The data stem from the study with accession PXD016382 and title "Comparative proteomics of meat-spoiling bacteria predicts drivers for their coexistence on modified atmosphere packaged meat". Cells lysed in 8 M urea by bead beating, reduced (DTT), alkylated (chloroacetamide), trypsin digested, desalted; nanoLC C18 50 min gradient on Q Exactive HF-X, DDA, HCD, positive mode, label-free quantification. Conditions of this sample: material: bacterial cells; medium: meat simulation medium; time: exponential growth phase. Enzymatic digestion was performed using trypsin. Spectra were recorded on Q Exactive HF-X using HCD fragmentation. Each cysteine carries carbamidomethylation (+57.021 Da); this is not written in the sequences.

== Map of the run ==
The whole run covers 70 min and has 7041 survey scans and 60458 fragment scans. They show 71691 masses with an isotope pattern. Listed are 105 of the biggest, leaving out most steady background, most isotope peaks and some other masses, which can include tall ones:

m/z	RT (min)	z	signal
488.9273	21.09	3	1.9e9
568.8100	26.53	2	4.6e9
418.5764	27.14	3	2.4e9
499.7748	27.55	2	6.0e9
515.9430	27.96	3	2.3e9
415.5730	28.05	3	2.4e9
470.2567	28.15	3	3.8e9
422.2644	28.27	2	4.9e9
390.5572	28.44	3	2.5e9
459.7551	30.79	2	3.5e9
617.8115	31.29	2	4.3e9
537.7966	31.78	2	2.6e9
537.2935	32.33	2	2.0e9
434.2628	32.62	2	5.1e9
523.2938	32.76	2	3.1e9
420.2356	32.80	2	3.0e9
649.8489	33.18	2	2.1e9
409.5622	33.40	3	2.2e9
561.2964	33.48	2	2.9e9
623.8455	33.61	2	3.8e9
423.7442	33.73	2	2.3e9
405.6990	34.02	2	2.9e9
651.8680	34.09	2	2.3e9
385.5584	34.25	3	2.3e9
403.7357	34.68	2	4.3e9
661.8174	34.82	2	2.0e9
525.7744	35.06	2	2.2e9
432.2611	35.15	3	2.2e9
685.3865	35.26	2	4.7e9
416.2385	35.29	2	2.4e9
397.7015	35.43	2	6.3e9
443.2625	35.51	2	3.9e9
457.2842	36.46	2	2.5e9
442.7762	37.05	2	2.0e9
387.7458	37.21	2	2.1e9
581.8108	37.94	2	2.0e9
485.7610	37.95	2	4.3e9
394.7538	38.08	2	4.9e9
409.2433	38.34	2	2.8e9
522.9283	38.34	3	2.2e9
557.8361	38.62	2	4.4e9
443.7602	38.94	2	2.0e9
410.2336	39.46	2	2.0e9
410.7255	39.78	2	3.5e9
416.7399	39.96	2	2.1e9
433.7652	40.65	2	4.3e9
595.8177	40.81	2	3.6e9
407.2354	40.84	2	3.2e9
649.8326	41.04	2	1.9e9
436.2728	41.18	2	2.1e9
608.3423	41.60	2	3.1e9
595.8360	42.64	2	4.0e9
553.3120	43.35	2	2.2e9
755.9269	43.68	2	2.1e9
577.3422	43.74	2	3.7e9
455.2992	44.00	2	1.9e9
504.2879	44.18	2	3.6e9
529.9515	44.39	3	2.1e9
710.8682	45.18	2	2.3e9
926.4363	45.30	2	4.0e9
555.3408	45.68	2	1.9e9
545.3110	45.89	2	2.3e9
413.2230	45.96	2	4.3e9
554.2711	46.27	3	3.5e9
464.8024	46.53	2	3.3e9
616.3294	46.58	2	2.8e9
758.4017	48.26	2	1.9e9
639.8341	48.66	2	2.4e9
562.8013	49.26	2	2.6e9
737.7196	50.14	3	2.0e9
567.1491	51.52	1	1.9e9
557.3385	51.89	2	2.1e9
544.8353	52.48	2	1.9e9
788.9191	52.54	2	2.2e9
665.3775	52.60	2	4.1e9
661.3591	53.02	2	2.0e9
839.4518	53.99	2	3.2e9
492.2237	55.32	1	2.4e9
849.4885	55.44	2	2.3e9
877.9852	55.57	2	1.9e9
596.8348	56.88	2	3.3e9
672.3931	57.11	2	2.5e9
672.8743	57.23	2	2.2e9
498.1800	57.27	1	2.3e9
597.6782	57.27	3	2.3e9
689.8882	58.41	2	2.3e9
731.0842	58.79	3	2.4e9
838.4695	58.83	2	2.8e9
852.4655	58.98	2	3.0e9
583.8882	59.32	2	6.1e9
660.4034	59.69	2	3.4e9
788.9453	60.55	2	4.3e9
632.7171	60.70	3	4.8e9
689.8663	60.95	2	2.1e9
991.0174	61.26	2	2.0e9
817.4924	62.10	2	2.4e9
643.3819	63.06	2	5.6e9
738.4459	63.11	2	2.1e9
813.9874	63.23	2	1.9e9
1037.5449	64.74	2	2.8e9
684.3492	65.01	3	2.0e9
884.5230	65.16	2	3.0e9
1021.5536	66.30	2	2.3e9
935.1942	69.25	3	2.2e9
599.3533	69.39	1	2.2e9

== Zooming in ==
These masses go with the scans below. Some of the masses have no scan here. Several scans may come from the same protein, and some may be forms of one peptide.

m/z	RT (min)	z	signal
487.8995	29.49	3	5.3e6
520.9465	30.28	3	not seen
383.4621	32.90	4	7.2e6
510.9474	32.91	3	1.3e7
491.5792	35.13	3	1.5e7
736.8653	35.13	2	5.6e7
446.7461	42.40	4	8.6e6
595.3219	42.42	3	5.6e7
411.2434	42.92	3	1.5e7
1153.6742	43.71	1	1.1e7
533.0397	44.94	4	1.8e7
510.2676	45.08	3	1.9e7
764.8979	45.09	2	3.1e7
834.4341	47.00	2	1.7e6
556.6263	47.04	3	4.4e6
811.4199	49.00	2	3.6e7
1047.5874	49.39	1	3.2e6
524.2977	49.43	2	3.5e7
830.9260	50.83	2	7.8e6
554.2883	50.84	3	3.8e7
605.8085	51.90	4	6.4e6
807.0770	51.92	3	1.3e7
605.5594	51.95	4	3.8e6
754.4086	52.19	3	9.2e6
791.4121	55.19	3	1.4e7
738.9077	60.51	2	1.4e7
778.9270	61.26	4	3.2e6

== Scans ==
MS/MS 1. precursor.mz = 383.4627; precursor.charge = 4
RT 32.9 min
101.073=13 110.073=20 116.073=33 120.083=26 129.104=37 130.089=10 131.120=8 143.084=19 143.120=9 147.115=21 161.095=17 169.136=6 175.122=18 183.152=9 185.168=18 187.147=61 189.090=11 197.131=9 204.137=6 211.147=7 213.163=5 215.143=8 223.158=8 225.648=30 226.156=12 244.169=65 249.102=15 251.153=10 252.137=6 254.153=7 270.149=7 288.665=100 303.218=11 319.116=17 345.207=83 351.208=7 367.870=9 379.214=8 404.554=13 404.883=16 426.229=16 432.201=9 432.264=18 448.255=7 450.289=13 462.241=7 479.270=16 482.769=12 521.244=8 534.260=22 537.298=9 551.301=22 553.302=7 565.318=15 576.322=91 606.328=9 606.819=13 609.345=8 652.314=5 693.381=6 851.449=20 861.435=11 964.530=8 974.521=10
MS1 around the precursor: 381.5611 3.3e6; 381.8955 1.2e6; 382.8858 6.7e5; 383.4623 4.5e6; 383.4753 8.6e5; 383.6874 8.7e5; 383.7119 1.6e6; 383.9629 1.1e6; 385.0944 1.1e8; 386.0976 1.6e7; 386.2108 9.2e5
Interpreted peaks: 225.648 y(3)++ | 120.083 imm. F | 551.301 y(9)++ | 110.073 imm. H | 851.449 y(7) | 175.122 y(1) | 161.095 a(2) | 426.229 y(7)++ | 565.318 y(4) | 450.289 y(3) | 606.819 y(10)-NH3++ | 101.073 imm. Q | 482.769 y(8)++ | 189.090 b(2) | 303.218 y(2) | 606.328 y(10)-H2O++ | 367.870 y(9)+++ | 964.530 y(8) | 379.214 int IQH | 448.255 y(11)+++ | 693.381 y(5)
Putative peptide: STIQHLGTQDFKR
Certainty: high
Other contenders: -
Protein: Peptidyl-tRNA hydrolase (pth, A0A1D2L0H7)

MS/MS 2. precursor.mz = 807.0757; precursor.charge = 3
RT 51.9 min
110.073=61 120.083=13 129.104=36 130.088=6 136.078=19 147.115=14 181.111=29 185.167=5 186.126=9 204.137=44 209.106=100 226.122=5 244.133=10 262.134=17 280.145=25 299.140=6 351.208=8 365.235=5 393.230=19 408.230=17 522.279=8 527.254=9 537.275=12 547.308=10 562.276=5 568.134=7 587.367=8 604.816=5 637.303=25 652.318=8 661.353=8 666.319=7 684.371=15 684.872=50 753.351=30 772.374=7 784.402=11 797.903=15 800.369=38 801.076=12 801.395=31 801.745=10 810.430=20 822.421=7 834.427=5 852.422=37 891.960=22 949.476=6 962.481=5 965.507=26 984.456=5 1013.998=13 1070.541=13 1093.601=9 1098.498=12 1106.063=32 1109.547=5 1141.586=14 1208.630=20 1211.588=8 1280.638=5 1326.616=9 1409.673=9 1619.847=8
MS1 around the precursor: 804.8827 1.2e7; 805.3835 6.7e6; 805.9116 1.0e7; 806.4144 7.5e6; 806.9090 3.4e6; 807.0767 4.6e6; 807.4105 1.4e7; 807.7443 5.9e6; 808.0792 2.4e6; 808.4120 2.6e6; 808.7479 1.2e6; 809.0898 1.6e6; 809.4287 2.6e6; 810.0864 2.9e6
Interpreted peaks: 209.106 b(2) | 110.073 imm. H | 204.137 y(2) | 800.369 b(7) | 852.422 y(8) | 129.104 y(1)-H2O | 1106.063 y(20)++ | 801.395 precursor-NH3+++ | 753.351 y(7) | 181.111 a(2) | 965.507 y(9) | 280.145 b(3) | 637.303 b(6) | 891.960 y(16)++ | 810.430 y(15)++ | 1208.630 y(11) | 393.230 b(4) | 136.078 imm. Y | 408.230 y(4) | 262.134 b(3)-H2O | 1141.586 y(21)++ | 147.115 y(1) | 1070.541 y(19)++ | 1013.998 y(18)++ | 120.083 imm. F | 537.275 y(5) | 1098.498 b(10) | 801.076 precursor-H2O+++ | 784.402 b(14)++ | 547.308 y(10)++ | 244.133 int DK | 1093.601 y(10) | 186.126 y(2)-H2O | 1326.616 b(12) | 527.254 int PSNID | 1211.588 b(11) | 351.208 y(3) | 1619.847 y(15) | 522.279 b(5) | 772.374 a(7) | 666.319 y(6) | 949.476 y(17)++ | 299.140 int PSN | 130.088 y(1)-NH3 | 984.456 b(9) | 365.235 a(4) | 604.816 y(11)++
Putative peptide: HAAIEDYPSNIDKIVSEEGFGK
Certainty: high
Other contenders: -
Protein: DUF1846 domain-containing protein (BTBSAS_50129, A0A1D2LNM7)

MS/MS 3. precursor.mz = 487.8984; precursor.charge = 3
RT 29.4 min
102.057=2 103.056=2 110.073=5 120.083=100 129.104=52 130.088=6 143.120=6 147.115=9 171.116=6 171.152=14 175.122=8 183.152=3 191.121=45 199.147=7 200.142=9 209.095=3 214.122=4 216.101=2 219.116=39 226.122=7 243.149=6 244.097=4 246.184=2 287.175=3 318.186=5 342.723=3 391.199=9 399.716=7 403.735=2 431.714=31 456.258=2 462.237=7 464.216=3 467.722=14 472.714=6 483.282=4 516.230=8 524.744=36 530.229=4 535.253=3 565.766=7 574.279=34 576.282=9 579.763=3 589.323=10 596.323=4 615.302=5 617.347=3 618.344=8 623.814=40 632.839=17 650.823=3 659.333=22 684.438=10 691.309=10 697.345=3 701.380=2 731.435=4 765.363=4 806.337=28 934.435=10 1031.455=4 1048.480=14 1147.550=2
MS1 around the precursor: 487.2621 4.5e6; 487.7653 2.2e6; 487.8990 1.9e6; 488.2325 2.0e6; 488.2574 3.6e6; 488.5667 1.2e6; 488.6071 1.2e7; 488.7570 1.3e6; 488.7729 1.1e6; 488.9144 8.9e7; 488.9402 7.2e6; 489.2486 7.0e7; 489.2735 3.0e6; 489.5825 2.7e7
Interpreted peaks: 120.083 imm. F | 147.115 y(1) | 130.088 y(1)-NH3 | 535.253 b(4) | 464.216 b(3) | 697.345 y(5)
Putative peptide: RCFATECDFKK
Certainty: fairly high
Other contenders: -
Protein: DUF1846 domain-containing protein (BTBSAS_50129, A0A1D2LNM7)

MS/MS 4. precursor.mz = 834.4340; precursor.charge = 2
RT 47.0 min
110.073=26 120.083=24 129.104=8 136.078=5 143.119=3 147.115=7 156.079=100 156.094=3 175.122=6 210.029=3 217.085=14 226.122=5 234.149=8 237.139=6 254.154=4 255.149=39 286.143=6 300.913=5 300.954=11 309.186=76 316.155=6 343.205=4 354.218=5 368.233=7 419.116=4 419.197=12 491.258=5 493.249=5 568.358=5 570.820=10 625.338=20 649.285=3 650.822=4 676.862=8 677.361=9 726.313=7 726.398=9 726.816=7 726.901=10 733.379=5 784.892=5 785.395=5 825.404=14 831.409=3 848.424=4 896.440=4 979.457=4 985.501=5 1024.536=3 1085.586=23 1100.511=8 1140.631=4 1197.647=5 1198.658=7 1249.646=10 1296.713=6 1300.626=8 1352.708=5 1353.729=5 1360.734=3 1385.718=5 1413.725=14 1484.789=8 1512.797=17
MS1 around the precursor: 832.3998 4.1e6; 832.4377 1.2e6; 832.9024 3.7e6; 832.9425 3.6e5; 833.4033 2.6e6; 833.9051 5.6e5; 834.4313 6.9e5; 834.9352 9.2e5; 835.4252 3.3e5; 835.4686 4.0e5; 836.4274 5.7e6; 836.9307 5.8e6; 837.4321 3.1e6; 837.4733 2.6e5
Interpreted peaks: 120.083 imm. F | 625.338 y(10)++ | 825.404 precursor-H2O++ | 419.197 b(4) | 1249.646 y(10) | 129.104 a(2) | 234.149 y(2) | 147.115 y(1) | 785.395 y(13)++ 13C | 136.078 imm. Y | 491.258 y(4) | 733.379 y(6) | 784.892 y(13)++ | 896.440 y(7) | 1024.536 y(8)
Putative peptide: VGFDPQKYIEEQSK
Certainty: high
Other contenders: -
Protein: DUF1846 domain-containing protein (BTBSAS_50129, A0A1D2LNM7)

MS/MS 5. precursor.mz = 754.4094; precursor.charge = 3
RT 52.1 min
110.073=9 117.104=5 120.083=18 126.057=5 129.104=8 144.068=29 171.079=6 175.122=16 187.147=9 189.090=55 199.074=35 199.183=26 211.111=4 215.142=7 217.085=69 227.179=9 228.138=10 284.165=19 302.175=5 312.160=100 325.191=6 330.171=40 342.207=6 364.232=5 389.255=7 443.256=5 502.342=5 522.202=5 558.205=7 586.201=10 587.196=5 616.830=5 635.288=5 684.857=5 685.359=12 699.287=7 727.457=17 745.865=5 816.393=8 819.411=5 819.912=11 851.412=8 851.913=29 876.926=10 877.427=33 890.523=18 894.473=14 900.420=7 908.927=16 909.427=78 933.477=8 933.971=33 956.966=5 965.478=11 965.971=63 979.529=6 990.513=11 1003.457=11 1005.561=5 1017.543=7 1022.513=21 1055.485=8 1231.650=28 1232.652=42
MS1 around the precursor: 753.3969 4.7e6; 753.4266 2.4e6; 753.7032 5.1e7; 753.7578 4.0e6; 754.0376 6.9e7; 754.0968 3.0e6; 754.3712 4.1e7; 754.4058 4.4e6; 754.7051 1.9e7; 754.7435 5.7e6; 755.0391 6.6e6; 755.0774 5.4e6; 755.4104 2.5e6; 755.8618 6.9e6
Interpreted peaks: 120.083 imm. F | 175.122 y(1) | 894.473 y(16)++ | 129.104 a(2) | 979.529 y(18)++
Putative peptide: VGFGITDDAAIQEASKQEIIR
Certainty: low
Other contenders: -
Protein: DUF1846 domain-containing protein (BTBSAS_50129, A0A1D2LNM7), if the peptide is right

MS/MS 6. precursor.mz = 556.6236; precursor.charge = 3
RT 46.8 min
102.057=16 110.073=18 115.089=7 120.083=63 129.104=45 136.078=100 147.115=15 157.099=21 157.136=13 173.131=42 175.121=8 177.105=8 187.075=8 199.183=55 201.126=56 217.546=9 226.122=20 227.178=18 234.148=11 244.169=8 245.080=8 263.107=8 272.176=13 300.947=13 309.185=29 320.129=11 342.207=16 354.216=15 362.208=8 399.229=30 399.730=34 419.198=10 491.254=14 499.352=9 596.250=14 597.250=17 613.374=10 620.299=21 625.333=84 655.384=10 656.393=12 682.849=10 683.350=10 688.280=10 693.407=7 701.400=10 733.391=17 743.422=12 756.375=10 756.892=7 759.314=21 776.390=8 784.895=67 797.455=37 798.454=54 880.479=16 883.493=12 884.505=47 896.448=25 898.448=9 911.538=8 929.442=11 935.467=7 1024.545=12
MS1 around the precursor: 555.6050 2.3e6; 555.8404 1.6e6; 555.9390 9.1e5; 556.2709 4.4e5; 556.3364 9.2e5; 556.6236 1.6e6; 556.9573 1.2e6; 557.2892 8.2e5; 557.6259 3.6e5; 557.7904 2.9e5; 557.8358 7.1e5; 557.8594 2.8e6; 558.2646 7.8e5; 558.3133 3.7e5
The same neutral mass as scan 4, in a different charge state and at about the same time. The peaks in common include scan 4's b(4), y(1), y(2), y(4), y(7), y(8), y(10)++ and y(13)++.
Interpreted peaks: 136.078 imm. Y | 625.333 y(10)++ | 784.895 y(13)++ | 120.083 imm. F | 129.104 a(2) | 896.448 y(7) | 157.099 b(2) | 620.299 y(5) | 102.057 imm. E | 147.115 y(1) | 354.216 int PQK | 491.254 y(4) | 1024.545 y(8) | 234.148 y(2) | 320.129 int GFD | 683.350 y(11)++ 13C | 682.849 y(11)++ | 419.198 b(4) | 362.208 y(3) | 935.467 b(8)
Putative peptide: VGFDPQKYIEEQSK
Certainty: high
Other contenders: -
Protein: DUF1846 domain-containing protein (BTBSAS_50129, A0A1D2LNM7)

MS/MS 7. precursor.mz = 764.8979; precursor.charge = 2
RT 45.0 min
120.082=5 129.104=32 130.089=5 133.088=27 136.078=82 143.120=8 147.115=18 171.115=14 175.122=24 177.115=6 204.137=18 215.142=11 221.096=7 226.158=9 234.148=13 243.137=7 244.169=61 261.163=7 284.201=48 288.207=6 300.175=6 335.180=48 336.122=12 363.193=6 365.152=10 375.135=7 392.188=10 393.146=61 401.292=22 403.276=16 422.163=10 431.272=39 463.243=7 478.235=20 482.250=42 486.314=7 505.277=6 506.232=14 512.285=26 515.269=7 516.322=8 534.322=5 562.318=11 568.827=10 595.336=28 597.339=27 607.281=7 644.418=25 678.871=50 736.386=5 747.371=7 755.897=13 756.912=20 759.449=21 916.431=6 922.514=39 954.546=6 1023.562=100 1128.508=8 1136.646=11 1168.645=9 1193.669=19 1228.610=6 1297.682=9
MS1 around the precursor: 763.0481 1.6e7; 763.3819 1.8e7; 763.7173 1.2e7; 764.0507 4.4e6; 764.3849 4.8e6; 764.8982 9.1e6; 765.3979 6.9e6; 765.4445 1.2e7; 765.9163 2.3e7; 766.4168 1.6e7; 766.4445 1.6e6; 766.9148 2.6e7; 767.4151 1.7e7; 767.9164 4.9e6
Interpreted peaks: 1023.562 y(8) | 136.078 imm. Y | 393.146 b(4) | 678.871 y(11)++ | 922.514 y(7) | 597.339 y(10)++ | 512.285 y(8)++ | 644.418 y(5) | 175.122 y(1) | 401.292 y(3) | 759.449 y(6) | 478.235 a(5) | 1193.669 y(10) | 506.232 b(5) | 171.115 int GI | 755.897 precursor-H2O++ | 336.122 b(3) | 1136.646 y(9) | 215.142 int IT | 568.827 y(9)++ | 365.152 a(4) | 516.322 y(4) | 1128.508 b(10) | 143.120 int GI-CO | 221.096 int YG | 375.135 b(4)-H2O | 607.281 b(6) | 288.207 y(2) | 736.386 y(12)++
Putative peptide: GDYGITYDKDILR
Certainty: high
Other contenders: -
Protein: DUF1846 domain-containing protein (BTBSAS_50129, A0A1D2LNM7)

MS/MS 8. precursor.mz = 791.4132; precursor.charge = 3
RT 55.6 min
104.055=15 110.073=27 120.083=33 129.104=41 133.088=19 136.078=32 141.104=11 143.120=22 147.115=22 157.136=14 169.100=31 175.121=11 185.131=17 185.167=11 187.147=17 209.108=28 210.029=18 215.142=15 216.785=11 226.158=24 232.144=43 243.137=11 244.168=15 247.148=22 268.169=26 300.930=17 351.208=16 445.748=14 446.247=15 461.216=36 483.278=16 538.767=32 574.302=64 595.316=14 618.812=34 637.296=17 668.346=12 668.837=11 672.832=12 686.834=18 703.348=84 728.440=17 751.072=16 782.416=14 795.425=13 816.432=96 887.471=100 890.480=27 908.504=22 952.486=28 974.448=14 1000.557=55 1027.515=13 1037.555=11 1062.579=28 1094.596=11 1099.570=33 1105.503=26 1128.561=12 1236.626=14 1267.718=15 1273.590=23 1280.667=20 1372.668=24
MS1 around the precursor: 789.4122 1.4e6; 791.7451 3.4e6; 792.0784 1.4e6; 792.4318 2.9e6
Interpreted peaks: 887.471 y(8) | 816.432 y(7) | 703.348 y(6) | 574.302 y(5) | 1000.557 y(9) | 232.144 y(2) | 461.216 y(4) | 169.100 int PA | 268.169 int PAV | 1105.503 b(10) | 1372.668 b(13) | 1273.590 b(12) | 686.834 b(13)++ | 185.131 int IA | 637.296 b(12)++ | 215.142 int LE-CO | 104.055 imm. M | 1267.718 y(12) | 157.136 int IA-CO | 974.448 b(9) | 243.137 int LE | 141.104 int PA-CO | 175.121 y(1)
Putative peptide: LKETTGNN(deam)DMPAVIALELNDGR
Certainty: low
Other contenders: LKETTGN(deam)NDMPAVIALELNDGR (low)
Positional isomers that this scan does not fully resolve.
Protein: DUF1846 domain-containing protein (BTBSAS_50129, A0A1D2LNM7)

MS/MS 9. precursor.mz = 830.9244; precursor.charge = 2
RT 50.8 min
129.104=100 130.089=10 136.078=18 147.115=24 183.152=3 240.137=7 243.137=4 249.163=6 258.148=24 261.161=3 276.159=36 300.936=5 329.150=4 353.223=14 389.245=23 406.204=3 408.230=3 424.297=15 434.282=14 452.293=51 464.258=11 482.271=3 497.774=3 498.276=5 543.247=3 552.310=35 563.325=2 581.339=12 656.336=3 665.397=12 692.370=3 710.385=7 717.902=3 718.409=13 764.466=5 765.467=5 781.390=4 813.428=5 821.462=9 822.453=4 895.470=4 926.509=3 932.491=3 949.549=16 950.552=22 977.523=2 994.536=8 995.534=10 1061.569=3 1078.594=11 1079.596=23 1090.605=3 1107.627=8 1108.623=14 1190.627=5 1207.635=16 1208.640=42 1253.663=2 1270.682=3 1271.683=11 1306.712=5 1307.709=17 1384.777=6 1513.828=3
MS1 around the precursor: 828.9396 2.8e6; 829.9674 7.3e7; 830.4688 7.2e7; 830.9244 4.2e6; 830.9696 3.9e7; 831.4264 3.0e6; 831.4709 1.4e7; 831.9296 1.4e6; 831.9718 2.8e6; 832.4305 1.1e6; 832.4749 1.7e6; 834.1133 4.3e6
Interpreted peaks: 129.104 y(1)-H2O | 147.115 y(1) | 136.078 imm. Y | 130.089 y(1)-NH3 | 813.428 y(7) | 329.150 b(3) | 781.390 y(13)++ | 408.230 y(4) | 261.161 y(3) | 926.509 y(8)
Putative peptide: VNDYDKLYLEFGGK
Certainty: fairly high
Other contenders: -
Protein: DUF1846 domain-containing protein (BTBSAS_50129, A0A1D2LNM7)

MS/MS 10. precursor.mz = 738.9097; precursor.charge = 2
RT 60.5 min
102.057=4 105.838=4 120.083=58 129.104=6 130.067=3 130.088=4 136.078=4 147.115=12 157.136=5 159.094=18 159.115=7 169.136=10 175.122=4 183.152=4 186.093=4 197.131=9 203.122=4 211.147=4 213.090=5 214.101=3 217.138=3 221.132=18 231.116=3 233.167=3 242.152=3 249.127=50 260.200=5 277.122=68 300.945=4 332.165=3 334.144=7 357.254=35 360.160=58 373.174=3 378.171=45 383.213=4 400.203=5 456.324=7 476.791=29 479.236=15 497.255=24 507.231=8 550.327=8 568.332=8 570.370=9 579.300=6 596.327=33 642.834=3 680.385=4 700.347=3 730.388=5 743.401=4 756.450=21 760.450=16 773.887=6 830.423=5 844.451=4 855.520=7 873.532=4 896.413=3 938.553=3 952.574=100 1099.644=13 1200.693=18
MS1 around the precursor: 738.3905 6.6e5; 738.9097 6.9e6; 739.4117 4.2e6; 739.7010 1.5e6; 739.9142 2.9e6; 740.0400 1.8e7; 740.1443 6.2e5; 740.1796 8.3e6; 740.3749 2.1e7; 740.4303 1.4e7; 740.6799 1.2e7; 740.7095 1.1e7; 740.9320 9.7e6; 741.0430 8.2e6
Interpreted peaks: 952.574 y(8) | 277.122 b(2) | 120.083 imm. F | 360.160 b(3)-H2O | 249.127 a(2) | 378.171 b(3) | 357.254 y(3) | 596.327 int PVWNV | 476.791 y(8)++ | 497.255 int PVWN | 756.450 y(6) | 1200.693 y(10) | 159.094 imm. W | 1099.644 y(9) | 147.115 y(1) | 169.136 int PV-CO | 197.131 int PV | 570.370 y(5) | 550.327 y(9)++ | 507.231 b(4)-H2O | 855.520 y(7) | 456.324 y(4) | 129.104 y(1)-H2O | 260.200 y(2) | 400.203 int VWN | 730.388 precursor-NH3++ | 383.213 int PVW | 211.147 int PL | 130.088 y(1)-NH3 | 102.057 imm. E | 183.152 int PL-CO
Putative peptide: FETFPVWNVPLK
Certainty: high
Other contenders: -
Protein: DUF1846 domain-containing protein (BTBSAS_50129, A0A1D2LNM7)

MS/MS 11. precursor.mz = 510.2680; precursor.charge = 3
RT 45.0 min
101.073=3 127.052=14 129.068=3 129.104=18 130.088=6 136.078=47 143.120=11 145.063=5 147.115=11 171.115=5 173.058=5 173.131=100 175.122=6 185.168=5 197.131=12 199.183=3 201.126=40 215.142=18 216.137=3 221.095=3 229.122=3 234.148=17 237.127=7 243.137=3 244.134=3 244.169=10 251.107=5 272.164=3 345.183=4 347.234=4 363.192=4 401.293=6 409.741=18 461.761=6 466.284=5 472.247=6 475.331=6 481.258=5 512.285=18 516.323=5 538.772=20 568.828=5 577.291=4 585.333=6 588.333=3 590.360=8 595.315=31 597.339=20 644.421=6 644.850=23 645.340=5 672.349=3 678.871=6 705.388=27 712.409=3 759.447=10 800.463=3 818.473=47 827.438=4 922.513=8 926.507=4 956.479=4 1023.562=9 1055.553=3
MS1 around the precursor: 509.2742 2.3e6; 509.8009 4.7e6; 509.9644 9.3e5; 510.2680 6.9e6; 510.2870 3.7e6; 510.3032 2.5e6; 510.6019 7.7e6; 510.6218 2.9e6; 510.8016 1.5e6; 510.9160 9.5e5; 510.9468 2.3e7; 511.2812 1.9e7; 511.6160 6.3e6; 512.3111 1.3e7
The same neutral mass as scan 7, at another charge and at about the same time. Recurring here: scan 7's y(5), y(6), y(7), y(8), y(8)++, y(9)++, y(10)++ and y(11)++.
Interpreted peaks: 136.078 imm. Y | 597.339 y(10)++ | 512.285 y(8)++ | 759.447 y(6) | 1023.562 y(8) | 922.513 y(7) | 472.247 int DKDI | 644.421 y(5) | 678.871 y(11)++ | 461.761 y(7)++ | 401.293 y(3) | 175.122 y(1) | 173.058 b(2) | 516.323 y(4) | 568.828 y(9)++ | 145.063 a(2) | 272.164 int GIT | 588.333 y(10)-H2O++
Putative peptide: GDYGITYDKDILR
Certainty: high
Other contenders: -
Protein: DUF1846 domain-containing protein (BTBSAS_50129, A0A1D2LNM7)

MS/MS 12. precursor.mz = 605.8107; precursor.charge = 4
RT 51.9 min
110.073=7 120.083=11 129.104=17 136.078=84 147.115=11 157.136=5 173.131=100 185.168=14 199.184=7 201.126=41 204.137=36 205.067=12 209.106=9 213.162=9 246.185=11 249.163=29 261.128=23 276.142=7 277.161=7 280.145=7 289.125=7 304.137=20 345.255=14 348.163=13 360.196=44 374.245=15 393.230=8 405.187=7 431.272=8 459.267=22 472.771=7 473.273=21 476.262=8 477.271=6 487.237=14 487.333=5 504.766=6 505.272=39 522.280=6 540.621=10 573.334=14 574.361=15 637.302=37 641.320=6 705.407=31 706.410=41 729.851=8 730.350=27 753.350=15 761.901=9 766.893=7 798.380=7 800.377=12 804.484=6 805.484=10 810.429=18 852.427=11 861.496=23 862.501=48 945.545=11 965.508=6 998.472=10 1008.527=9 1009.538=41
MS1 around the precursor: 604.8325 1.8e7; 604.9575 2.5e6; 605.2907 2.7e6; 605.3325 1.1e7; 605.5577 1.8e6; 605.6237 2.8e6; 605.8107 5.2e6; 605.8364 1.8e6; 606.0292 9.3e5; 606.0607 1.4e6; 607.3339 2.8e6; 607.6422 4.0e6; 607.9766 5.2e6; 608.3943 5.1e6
Interpreted peaks: 136.078 imm. Y | 637.302 b(6) | 204.137 y(2) | 810.429 y(15)++ | 129.104 y(1)-H2O | 753.350 y(7) | 348.163 int YPS | 120.083 imm. F | 852.427 y(8) | 147.115 y(1) | 540.621 y(15)+++ | 761.901 y(14)++ | 209.106 b(2) | 393.230 b(4) | 280.145 b(3) | 110.073 imm. H | 522.280 b(5) | 965.508 y(9)
Putative peptide: HAAIEDYPSNIDKIVSEEGFGK via the M+1 peak
Certainty: fairly high
Other contenders: -
Protein: DUF1846 domain-containing protein (BTBSAS_50129, A0A1D2LNM7)

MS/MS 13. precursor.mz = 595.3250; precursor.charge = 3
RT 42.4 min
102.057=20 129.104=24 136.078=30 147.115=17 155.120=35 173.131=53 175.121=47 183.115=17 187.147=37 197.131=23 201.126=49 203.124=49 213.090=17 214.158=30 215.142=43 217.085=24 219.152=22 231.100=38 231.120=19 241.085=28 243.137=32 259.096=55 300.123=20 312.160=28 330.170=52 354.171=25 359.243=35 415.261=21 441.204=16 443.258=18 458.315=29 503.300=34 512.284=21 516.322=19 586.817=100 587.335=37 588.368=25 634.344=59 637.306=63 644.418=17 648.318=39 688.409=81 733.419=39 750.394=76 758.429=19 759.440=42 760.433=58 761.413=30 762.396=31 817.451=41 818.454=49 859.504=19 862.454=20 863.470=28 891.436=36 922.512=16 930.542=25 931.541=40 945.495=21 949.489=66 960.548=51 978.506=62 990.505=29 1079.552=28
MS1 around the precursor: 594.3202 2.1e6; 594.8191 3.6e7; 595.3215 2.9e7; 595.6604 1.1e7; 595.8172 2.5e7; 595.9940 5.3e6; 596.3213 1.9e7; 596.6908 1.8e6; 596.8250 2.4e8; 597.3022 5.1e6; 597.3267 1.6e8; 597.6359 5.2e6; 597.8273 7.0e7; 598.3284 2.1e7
Compared with scan 11, the neutral mass is about 255.17 Da heavier. The peaks in common include that scan's y(1), y(4), y(5), y(6), y(7) and y(8)++.
Interpreted peaks: 175.121 y(1) | 759.440 y(6) | 648.318 b(6) | 136.078 imm. Y | 512.284 y(8)++ | 862.454 b(8) | 516.322 y(4) | 644.418 y(5) | 922.512 y(7)
Putative peptide: VRGDYGITYDKDILR
Certainty: fairly high
Other contenders: -
Protein: DUF1846 domain-containing protein (BTBSAS_50129, A0A1D2LNM7)
Looks chimeric with: EELETEVAIR (2+), giving 259.096 b(2) | 359.243 y(3) | 458.315 y(4) | 688.409 y(6) | 817.451 y(7) | 930.542 y(8)

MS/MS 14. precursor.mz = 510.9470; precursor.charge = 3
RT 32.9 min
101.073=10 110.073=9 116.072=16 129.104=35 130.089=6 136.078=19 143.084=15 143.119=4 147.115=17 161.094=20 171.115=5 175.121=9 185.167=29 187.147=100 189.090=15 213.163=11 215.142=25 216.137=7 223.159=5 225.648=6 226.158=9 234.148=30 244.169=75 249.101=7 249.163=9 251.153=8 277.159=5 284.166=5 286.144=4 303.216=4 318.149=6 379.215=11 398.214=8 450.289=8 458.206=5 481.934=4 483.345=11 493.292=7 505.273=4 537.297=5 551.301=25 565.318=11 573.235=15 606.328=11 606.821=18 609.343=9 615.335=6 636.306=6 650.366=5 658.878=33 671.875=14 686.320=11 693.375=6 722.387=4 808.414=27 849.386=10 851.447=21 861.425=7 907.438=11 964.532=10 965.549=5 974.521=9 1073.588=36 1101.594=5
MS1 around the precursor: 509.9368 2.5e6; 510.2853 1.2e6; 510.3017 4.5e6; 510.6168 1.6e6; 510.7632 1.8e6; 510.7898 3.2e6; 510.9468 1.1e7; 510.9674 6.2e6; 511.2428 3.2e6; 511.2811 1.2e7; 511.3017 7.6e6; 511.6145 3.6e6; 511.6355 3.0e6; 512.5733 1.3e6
The same neutral mass as scan 1, at another charge and at about the same time. Shared peaks include scan 1's y(2), y(3), y(3)++, y(4), y(5), y(7), y(8) and y(9)++.
Interpreted peaks: 551.301 y(9)++ | 851.447 y(7) | 161.094 a(2) | 606.821 y(10)-NH3++ | 189.090 b(2) | 671.875 y(11)++ | 606.328 y(10)-H2O++ | 379.215 int IQH | 565.318 y(4) | 101.073 imm. Q | 964.532 y(8) | 175.121 y(1) | 110.073 imm. H | 450.289 y(3) | 225.648 y(3)++ | 693.375 y(5) | 615.335 y(10)++ | 1101.594 y(9) | 284.166 b(3)-H2O | 505.273 precursor-NH3+++ | 481.934 y(12)+++ | 303.216 y(2)
Putative peptide: STIQHLGTQDFKR
Certainty: high
Other contenders: -
Protein: Peptidyl-tRNA hydrolase (pth, A0A1D2L0H7)

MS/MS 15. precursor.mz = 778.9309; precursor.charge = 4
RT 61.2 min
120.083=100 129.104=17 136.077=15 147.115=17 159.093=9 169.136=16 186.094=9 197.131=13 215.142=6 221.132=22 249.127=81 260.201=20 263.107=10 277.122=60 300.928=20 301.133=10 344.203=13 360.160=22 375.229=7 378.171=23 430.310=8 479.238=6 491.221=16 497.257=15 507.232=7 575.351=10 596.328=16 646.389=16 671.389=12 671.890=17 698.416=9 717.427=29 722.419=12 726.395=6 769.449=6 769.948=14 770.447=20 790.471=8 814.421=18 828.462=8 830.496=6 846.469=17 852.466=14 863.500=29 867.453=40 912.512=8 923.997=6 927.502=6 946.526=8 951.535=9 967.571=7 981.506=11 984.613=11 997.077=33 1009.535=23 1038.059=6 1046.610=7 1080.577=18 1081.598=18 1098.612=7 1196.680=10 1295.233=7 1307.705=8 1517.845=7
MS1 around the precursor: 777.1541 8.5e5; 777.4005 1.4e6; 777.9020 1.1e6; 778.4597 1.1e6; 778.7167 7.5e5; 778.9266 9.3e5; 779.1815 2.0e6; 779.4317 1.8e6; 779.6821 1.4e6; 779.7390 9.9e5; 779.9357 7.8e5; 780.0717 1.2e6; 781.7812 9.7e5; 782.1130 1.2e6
Compared with scan 10, the neutral mass is about 1635.89 Da heavier. Shared peaks include that scan's b(2), b(3), y(1) and y(2).
Interpreted peaks: 120.083 imm. F | 249.127 a(2) | 277.122 b(2) | 997.077 y(18)++ | 717.427 y(7) | 863.500 y(23)+++ | 378.171 b(3) | 1009.535 y(9) | 360.160 b(3)-H2O | 260.201 y(2) | 1080.577 y(10) | 147.115 y(1) | 129.104 y(1)-H2O | 846.469 y(8) | 646.389 y(6) | 169.136 int PV-CO | 596.328 int PVWNV | 136.077 imm. Y | 497.257 int PVWN | 197.131 int PV | 344.203 int FPV | 575.351 y(5) | 1196.680 y(21)++ | 301.133 int WN | 159.093 imm. W | 912.512 y(24)+++ | 1307.705 y(12) | 828.462 y(8)-H2O | 375.229 y(3) | 507.232 b(4)-H2O | 1046.610 y(19)++ | 1517.845 y(14)
Putative peptide: FETFPVWNVPLKHPLNIAYEAATVDLK
Certainty: high
Other contenders: -
Protein: DUF1846 domain-containing protein (BTBSAS_50129, A0A1D2LNM7)

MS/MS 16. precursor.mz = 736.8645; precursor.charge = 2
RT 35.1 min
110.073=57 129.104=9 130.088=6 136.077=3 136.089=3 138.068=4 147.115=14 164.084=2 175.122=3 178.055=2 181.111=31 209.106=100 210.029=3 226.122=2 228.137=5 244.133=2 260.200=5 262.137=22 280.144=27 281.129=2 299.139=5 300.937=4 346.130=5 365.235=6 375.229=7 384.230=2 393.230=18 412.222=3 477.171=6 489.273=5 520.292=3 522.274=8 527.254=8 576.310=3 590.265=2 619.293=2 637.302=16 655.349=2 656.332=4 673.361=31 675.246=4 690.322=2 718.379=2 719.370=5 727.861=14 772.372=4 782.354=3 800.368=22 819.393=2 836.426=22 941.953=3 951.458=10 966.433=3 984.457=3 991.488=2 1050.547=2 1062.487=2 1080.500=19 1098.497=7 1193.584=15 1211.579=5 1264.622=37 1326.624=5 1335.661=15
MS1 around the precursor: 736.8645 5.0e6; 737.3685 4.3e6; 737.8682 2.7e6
Compared with scan 2, this peptide measures about 946.49 Da lighter. Recurring here: scan 2's b(5), b(6), b(7), b(9), b(10), b(11), b(12) and y(1). Shifted by that mass: scan 2's y(15) to 673.361 (y(6) here).
Interpreted peaks: 209.106 b(2) | 110.073 imm. H | 1264.622 y(11) | 673.361 y(6) | 181.111 a(2) | 280.144 b(3) | 836.426 y(7) | 800.368 b(7) | 1080.500 y(9) | 393.230 b(4) | 637.302 b(6) | 1193.584 y(10) | 1335.661 y(12) | 727.861 precursor-H2O++ | 147.115 y(1) | 951.458 y(8) | 129.104 y(1)-H2O | 527.254 int PSNID | 522.274 b(5) | 1098.497 b(10) | 375.229 y(3) | 130.088 y(1)-NH3 | 365.235 a(4) | 228.137 int NI | 299.139 int PSN | 489.273 y(4) | 1211.579 b(11) | 1326.624 b(12) | 656.332 y(6)-NH3 | 772.372 a(7) | 136.077 imm. Y | 412.222 int PSNI | 984.457 b(9) | 782.354 b(7)-H2O | 576.310 y(5) | 244.133 y(2)-H2O | 619.293 b(6)-H2O | 281.129 int PSN-H2O | 819.393 y(7)-NH3 | 655.349 y(6)-H2O | 1062.487 y(9)-H2O
Putative peptide: HAAIEDYPSNIDK
Certainty: high
Other contenders: -
Protein: DUF1846 domain-containing protein (BTBSAS_50129, A0A1D2LNM7)

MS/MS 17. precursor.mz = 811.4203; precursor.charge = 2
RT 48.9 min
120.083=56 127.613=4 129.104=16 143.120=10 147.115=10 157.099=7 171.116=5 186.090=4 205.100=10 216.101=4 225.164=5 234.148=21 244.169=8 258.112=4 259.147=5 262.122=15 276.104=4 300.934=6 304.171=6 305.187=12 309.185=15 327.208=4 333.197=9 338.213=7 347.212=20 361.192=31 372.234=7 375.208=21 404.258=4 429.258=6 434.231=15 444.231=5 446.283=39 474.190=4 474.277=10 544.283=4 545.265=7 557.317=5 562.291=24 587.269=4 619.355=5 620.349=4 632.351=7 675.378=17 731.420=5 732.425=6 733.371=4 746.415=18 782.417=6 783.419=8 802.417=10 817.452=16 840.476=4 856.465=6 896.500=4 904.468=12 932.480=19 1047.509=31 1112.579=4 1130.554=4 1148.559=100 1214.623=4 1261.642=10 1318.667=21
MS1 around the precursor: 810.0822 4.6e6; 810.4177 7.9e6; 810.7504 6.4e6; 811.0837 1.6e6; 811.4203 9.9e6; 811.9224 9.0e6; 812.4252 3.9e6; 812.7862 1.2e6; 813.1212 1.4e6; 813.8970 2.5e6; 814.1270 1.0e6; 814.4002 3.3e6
Interpreted peaks: 1148.559 y(11) | 120.083 imm. F | 446.283 a(5) | 1047.509 y(10) | 361.192 b(4) | 562.291 y(5) | 375.208 int GFGI | 1318.667 y(13) | 234.148 y(2) | 932.480 y(9) | 746.415 y(7) | 675.378 y(6) | 817.452 y(8) | 129.104 a(2) | 262.122 int GFG | 434.231 y(4) | 305.187 y(3) | 802.417 precursor-H2O++ | 147.115 y(1) | 474.277 b(5) | 1261.642 y(12) | 205.100 int GF | 143.120 int GI-CO | 333.197 a(4) | 545.265 y(5)-NH3 | 157.099 b(2) | 304.171 b(3) | 557.317 b(6)-H2O | 171.116 int GI | 1130.554 y(11)-H2O | 258.112 int QE | 733.371 y(14)++ | 544.283 y(5)-H2O
Putative peptide: VGFGITDDAAIQEASK
Certainty: high
Other contenders: -
Protein: DUF1846 domain-containing protein (BTBSAS_50129, A0A1D2LNM7)
Looks chimeric with: KFDAAVVANADNTSELYSQAVSK (3+), giving 404.258 y(4) | 632.351 b(6) | 731.420 b(7) | 782.417 y(7)

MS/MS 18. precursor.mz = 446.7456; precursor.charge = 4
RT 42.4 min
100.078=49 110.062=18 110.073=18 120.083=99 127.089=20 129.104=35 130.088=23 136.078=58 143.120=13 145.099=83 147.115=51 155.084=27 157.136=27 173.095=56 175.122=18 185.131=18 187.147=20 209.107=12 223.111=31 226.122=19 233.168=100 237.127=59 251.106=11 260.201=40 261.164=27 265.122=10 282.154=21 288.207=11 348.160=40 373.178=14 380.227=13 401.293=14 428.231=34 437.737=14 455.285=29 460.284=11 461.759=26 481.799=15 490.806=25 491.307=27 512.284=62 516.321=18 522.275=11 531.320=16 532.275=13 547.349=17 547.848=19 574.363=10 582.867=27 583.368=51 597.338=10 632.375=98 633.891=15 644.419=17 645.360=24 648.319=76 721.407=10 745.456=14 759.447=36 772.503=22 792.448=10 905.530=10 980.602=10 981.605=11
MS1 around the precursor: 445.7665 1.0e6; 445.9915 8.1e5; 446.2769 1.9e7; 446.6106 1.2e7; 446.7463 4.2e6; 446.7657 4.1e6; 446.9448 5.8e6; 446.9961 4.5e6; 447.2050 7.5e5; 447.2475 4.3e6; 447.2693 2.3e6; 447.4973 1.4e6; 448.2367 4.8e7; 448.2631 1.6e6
The same neutral mass as scan 13, in a different charge state and at about the same time. Recurring here: scan 13's b(6), y(1), y(4), y(5), y(6) and y(8)++.
Interpreted peaks: 120.083 b(2)-NH3++ | 648.319 b(6) | 512.284 y(8)++ | 136.078 imm. Y | 759.447 y(6) | 428.231 b(4) | 461.759 y(7)++ | 175.122 y(1) | 516.321 y(4) | 644.419 y(5) | 401.293 y(3) | 380.227 y(6)++ | 288.207 y(2) | 597.338 y(10)++
Putative peptide: VRGDYGITYDKDILR
Certainty: high
Other contenders: -
Protein: DUF1846 domain-containing protein (BTBSAS_50129, A0A1D2LNM7)

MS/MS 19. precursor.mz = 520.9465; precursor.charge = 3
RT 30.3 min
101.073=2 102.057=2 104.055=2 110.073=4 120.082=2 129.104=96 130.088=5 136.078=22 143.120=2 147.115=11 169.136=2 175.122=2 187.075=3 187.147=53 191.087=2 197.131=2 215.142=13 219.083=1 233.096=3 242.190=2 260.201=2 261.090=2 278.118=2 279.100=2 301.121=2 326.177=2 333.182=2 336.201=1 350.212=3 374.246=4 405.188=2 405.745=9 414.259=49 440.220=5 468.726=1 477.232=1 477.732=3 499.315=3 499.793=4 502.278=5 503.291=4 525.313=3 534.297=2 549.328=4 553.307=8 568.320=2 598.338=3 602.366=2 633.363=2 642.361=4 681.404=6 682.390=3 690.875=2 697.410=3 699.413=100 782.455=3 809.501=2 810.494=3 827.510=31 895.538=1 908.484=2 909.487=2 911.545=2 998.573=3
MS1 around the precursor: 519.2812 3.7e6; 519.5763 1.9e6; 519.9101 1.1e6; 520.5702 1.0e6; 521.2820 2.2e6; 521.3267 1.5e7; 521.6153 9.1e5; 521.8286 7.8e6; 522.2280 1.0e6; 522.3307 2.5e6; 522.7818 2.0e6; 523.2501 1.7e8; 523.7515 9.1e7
Interpreted peaks: 129.104 y(1)-H2O | 136.078 imm. Y | 147.115 y(1) | 130.088 y(1)-NH3 | 642.361 y(12)++ | 499.793 y(9)++ | 549.328 y(10)++ | 110.073 imm. H | 810.494 y(7) | 598.338 y(5) | 998.573 y(9) | 697.410 y(6) | 102.057 imm. E | 278.118 b(2) | 261.090 b(2)-NH3 | 690.875 y(13)-NH3++ | 333.182 y(3) | 911.545 y(8)
Putative peptide: YNGEVSTIVHKGEK
Certainty: high
Other contenders: -
Protein: Peptidyl-tRNA hydrolase (pth, A0A1D2L0H7)
Looks chimeric with: TIKPVENIK (2+), giving 215.142 b(2) | 260.201 y(2) | 374.246 y(3) | 503.291 y(4) | 699.413 y(6) | 782.455 b(7) | 827.510 y(7) | 895.538 b(8)

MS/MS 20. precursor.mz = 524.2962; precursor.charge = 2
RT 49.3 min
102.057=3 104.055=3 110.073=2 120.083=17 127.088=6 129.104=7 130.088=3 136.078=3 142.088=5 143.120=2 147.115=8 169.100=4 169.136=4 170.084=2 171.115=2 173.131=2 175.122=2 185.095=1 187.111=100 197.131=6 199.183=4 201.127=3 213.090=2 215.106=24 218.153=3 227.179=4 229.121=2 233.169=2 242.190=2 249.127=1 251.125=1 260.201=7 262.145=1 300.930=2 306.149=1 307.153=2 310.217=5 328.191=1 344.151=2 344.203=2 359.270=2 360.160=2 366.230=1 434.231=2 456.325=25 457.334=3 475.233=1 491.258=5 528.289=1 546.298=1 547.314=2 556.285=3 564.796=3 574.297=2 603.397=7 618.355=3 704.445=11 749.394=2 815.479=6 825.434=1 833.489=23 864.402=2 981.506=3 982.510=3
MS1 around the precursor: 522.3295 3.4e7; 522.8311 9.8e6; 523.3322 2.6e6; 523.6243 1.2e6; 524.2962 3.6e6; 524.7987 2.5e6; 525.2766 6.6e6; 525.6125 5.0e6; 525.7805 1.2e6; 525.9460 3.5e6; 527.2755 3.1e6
Interpreted peaks: 187.111 a(2) | 456.325 y(4) | 215.106 b(2) | 833.489 y(7) | 120.083 imm. F | 704.445 y(6) | 147.115 y(1) | 129.104 y(1)-H2O | 260.201 y(2) | 603.397 y(5) | 197.131 int PV | 815.479 y(7)-H2O | 310.217 int PVI | 169.136 int PV-CO | 130.088 y(1)-NH3 | 102.057 imm. E | 201.127 int VE-CO | 344.151 b(3) | 344.203 int FPV | 359.270 y(3) | 229.121 int VE | 242.190 y(2)-H2O | 249.127 int TF
Putative peptide: DVETFPVIK
Certainty: high
Other contenders: -
Protein: DUF1846 domain-containing protein (BTBSAS_50129, A0A1D2LNM7)
Looks chimeric with: AKYEGYLMALSEAK (3+), giving 218.153 y(2) | 434.231 y(4) | 547.314 y(5) | 618.355 y(6) | 749.394 y(7)

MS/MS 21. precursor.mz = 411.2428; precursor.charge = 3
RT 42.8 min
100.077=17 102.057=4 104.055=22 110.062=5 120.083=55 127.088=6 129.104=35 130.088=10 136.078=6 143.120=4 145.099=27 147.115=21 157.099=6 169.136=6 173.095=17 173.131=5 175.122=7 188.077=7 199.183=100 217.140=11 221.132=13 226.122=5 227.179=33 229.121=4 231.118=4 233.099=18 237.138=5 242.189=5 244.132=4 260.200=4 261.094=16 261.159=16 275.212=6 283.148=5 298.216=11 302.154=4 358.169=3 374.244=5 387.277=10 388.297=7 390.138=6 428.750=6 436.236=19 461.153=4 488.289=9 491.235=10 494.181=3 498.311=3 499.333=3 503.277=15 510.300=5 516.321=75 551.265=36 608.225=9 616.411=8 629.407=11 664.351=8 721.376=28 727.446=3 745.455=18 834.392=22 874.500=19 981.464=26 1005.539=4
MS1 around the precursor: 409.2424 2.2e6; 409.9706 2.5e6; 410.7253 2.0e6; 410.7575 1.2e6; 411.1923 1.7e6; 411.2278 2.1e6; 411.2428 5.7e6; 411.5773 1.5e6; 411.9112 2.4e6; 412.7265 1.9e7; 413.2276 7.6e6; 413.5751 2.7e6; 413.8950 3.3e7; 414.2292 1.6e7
Interpreted peaks: 199.183 a(2) | 129.104 y(1)-H2O | 227.179 b(2) | 104.055 imm. M | 147.115 y(1) | 874.500 y(7) | 745.455 y(6) | 503.277 y(8)++ | 130.088 y(1)-NH3 | 616.411 y(5) | 388.297 y(3) | 275.212 y(2) | 390.138 int MEE | 428.750 y(7)-H2O++ | 102.057 imm. E | 1005.539 y(8) | 358.169 int EEV | 499.333 y(4)-H2O | 727.446 y(6)-H2O
Putative peptide: LIMEEVELKK
Certainty: high
Other contenders: -
Protein: DUF1846 domain-containing protein (BTBSAS_50129, A0A1D2LNM7)

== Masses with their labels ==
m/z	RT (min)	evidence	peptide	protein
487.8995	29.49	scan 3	RCFATECDFKK	DUF1846 domain-containing protein (A0A1D2LNM7)
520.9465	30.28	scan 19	YNGEVSTIVHKGEK	pth
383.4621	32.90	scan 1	STIQHLGTQDFKR	pth
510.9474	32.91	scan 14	STIQHLGTQDFKR	pth
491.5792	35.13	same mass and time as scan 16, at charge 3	HAAIEDYPSNIDK	DUF1846 domain-containing protein (A0A1D2LNM7)
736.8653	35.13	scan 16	HAAIEDYPSNIDK	DUF1846 domain-containing protein (A0A1D2LNM7)
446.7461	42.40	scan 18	VRGDYGITYDKDILR	DUF1846 domain-containing protein (A0A1D2LNM7)
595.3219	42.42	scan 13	VRGDYGITYDKDILR	DUF1846 domain-containing protein (A0A1D2LNM7)
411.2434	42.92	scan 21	LIMEEVELKK	DUF1846 domain-containing protein (A0A1D2LNM7)
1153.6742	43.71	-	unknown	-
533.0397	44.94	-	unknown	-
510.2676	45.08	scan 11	GDYGITYDKDILR	DUF1846 domain-containing protein (A0A1D2LNM7)
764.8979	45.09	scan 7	GDYGITYDKDILR	DUF1846 domain-containing protein (A0A1D2LNM7)
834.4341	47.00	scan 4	VGFDPQKYIEEQSK	DUF1846 domain-containing protein (A0A1D2LNM7)
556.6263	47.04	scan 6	VGFDPQKYIEEQSK	DUF1846 domain-containing protein (A0A1D2LNM7)
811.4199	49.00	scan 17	VGFGITDDAAIQEASK	DUF1846 domain-containing protein (A0A1D2LNM7)
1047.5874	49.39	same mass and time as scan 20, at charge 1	DVETFPVIK	DUF1846 domain-containing protein (A0A1D2LNM7)
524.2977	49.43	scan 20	DVETFPVIK	DUF1846 domain-containing protein (A0A1D2LNM7)
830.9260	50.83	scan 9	VNDYDKLYLEFGGK	DUF1846 domain-containing protein (A0A1D2LNM7)
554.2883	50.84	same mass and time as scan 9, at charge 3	VNDYDKLYLEFGGK	DUF1846 domain-containing protein (A0A1D2LNM7)
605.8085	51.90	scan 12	HAAIEDYPSNIDKIVSEEGFGK via the M+1 peak	DUF1846 domain-containing protein (A0A1D2LNM7)
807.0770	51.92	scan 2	HAAIEDYPSNIDKIVSEEGFGK	DUF1846 domain-containing protein (A0A1D2LNM7)
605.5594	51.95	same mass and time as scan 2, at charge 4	HAAIEDYPSNIDKIVSEEGFGK	DUF1846 domain-containing protein (A0A1D2LNM7)
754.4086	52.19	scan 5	VGFGITDDAAIQEASKQEIIR (only a guess)	DUF1846 domain-containing protein (A0A1D2LNM7), if the peptide is right
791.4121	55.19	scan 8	LKETTGNN(deam)DMPAVIALELNDGR (site uncertain)	DUF1846 domain-containing protein (A0A1D2LNM7)
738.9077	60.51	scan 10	FETFPVWNVPLK	DUF1846 domain-containing protein (A0A1D2LNM7)
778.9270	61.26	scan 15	FETFPVWNVPLKHPLNIAYEAATVDLK	DUF1846 domain-containing protein (A0A1D2LNM7)

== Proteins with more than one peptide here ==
- Scans 1, 14 and 19: 2 peptides of Peptidyl-tRNA hydrolase (pth, A0A1D2L0H7). These scans cover residues 42-55 and 116-128 of its 188 residues.
- Scans 2, 3, 4, 6, 7, 8, 9, 10, 11, 12, 13, 15, 16, 17, 18, 20 and 21: 13 peptides of DUF1846 domain-containing protein (BTBSAS_50129, A0A1D2LNM7). These scans cover residues 4-17, 23-36, 82-96, 139-160, 205-231, 254-262, 286-301, 307-317, 330-339 and 355-376 of its 502 residues. Scan 5 may belong here too.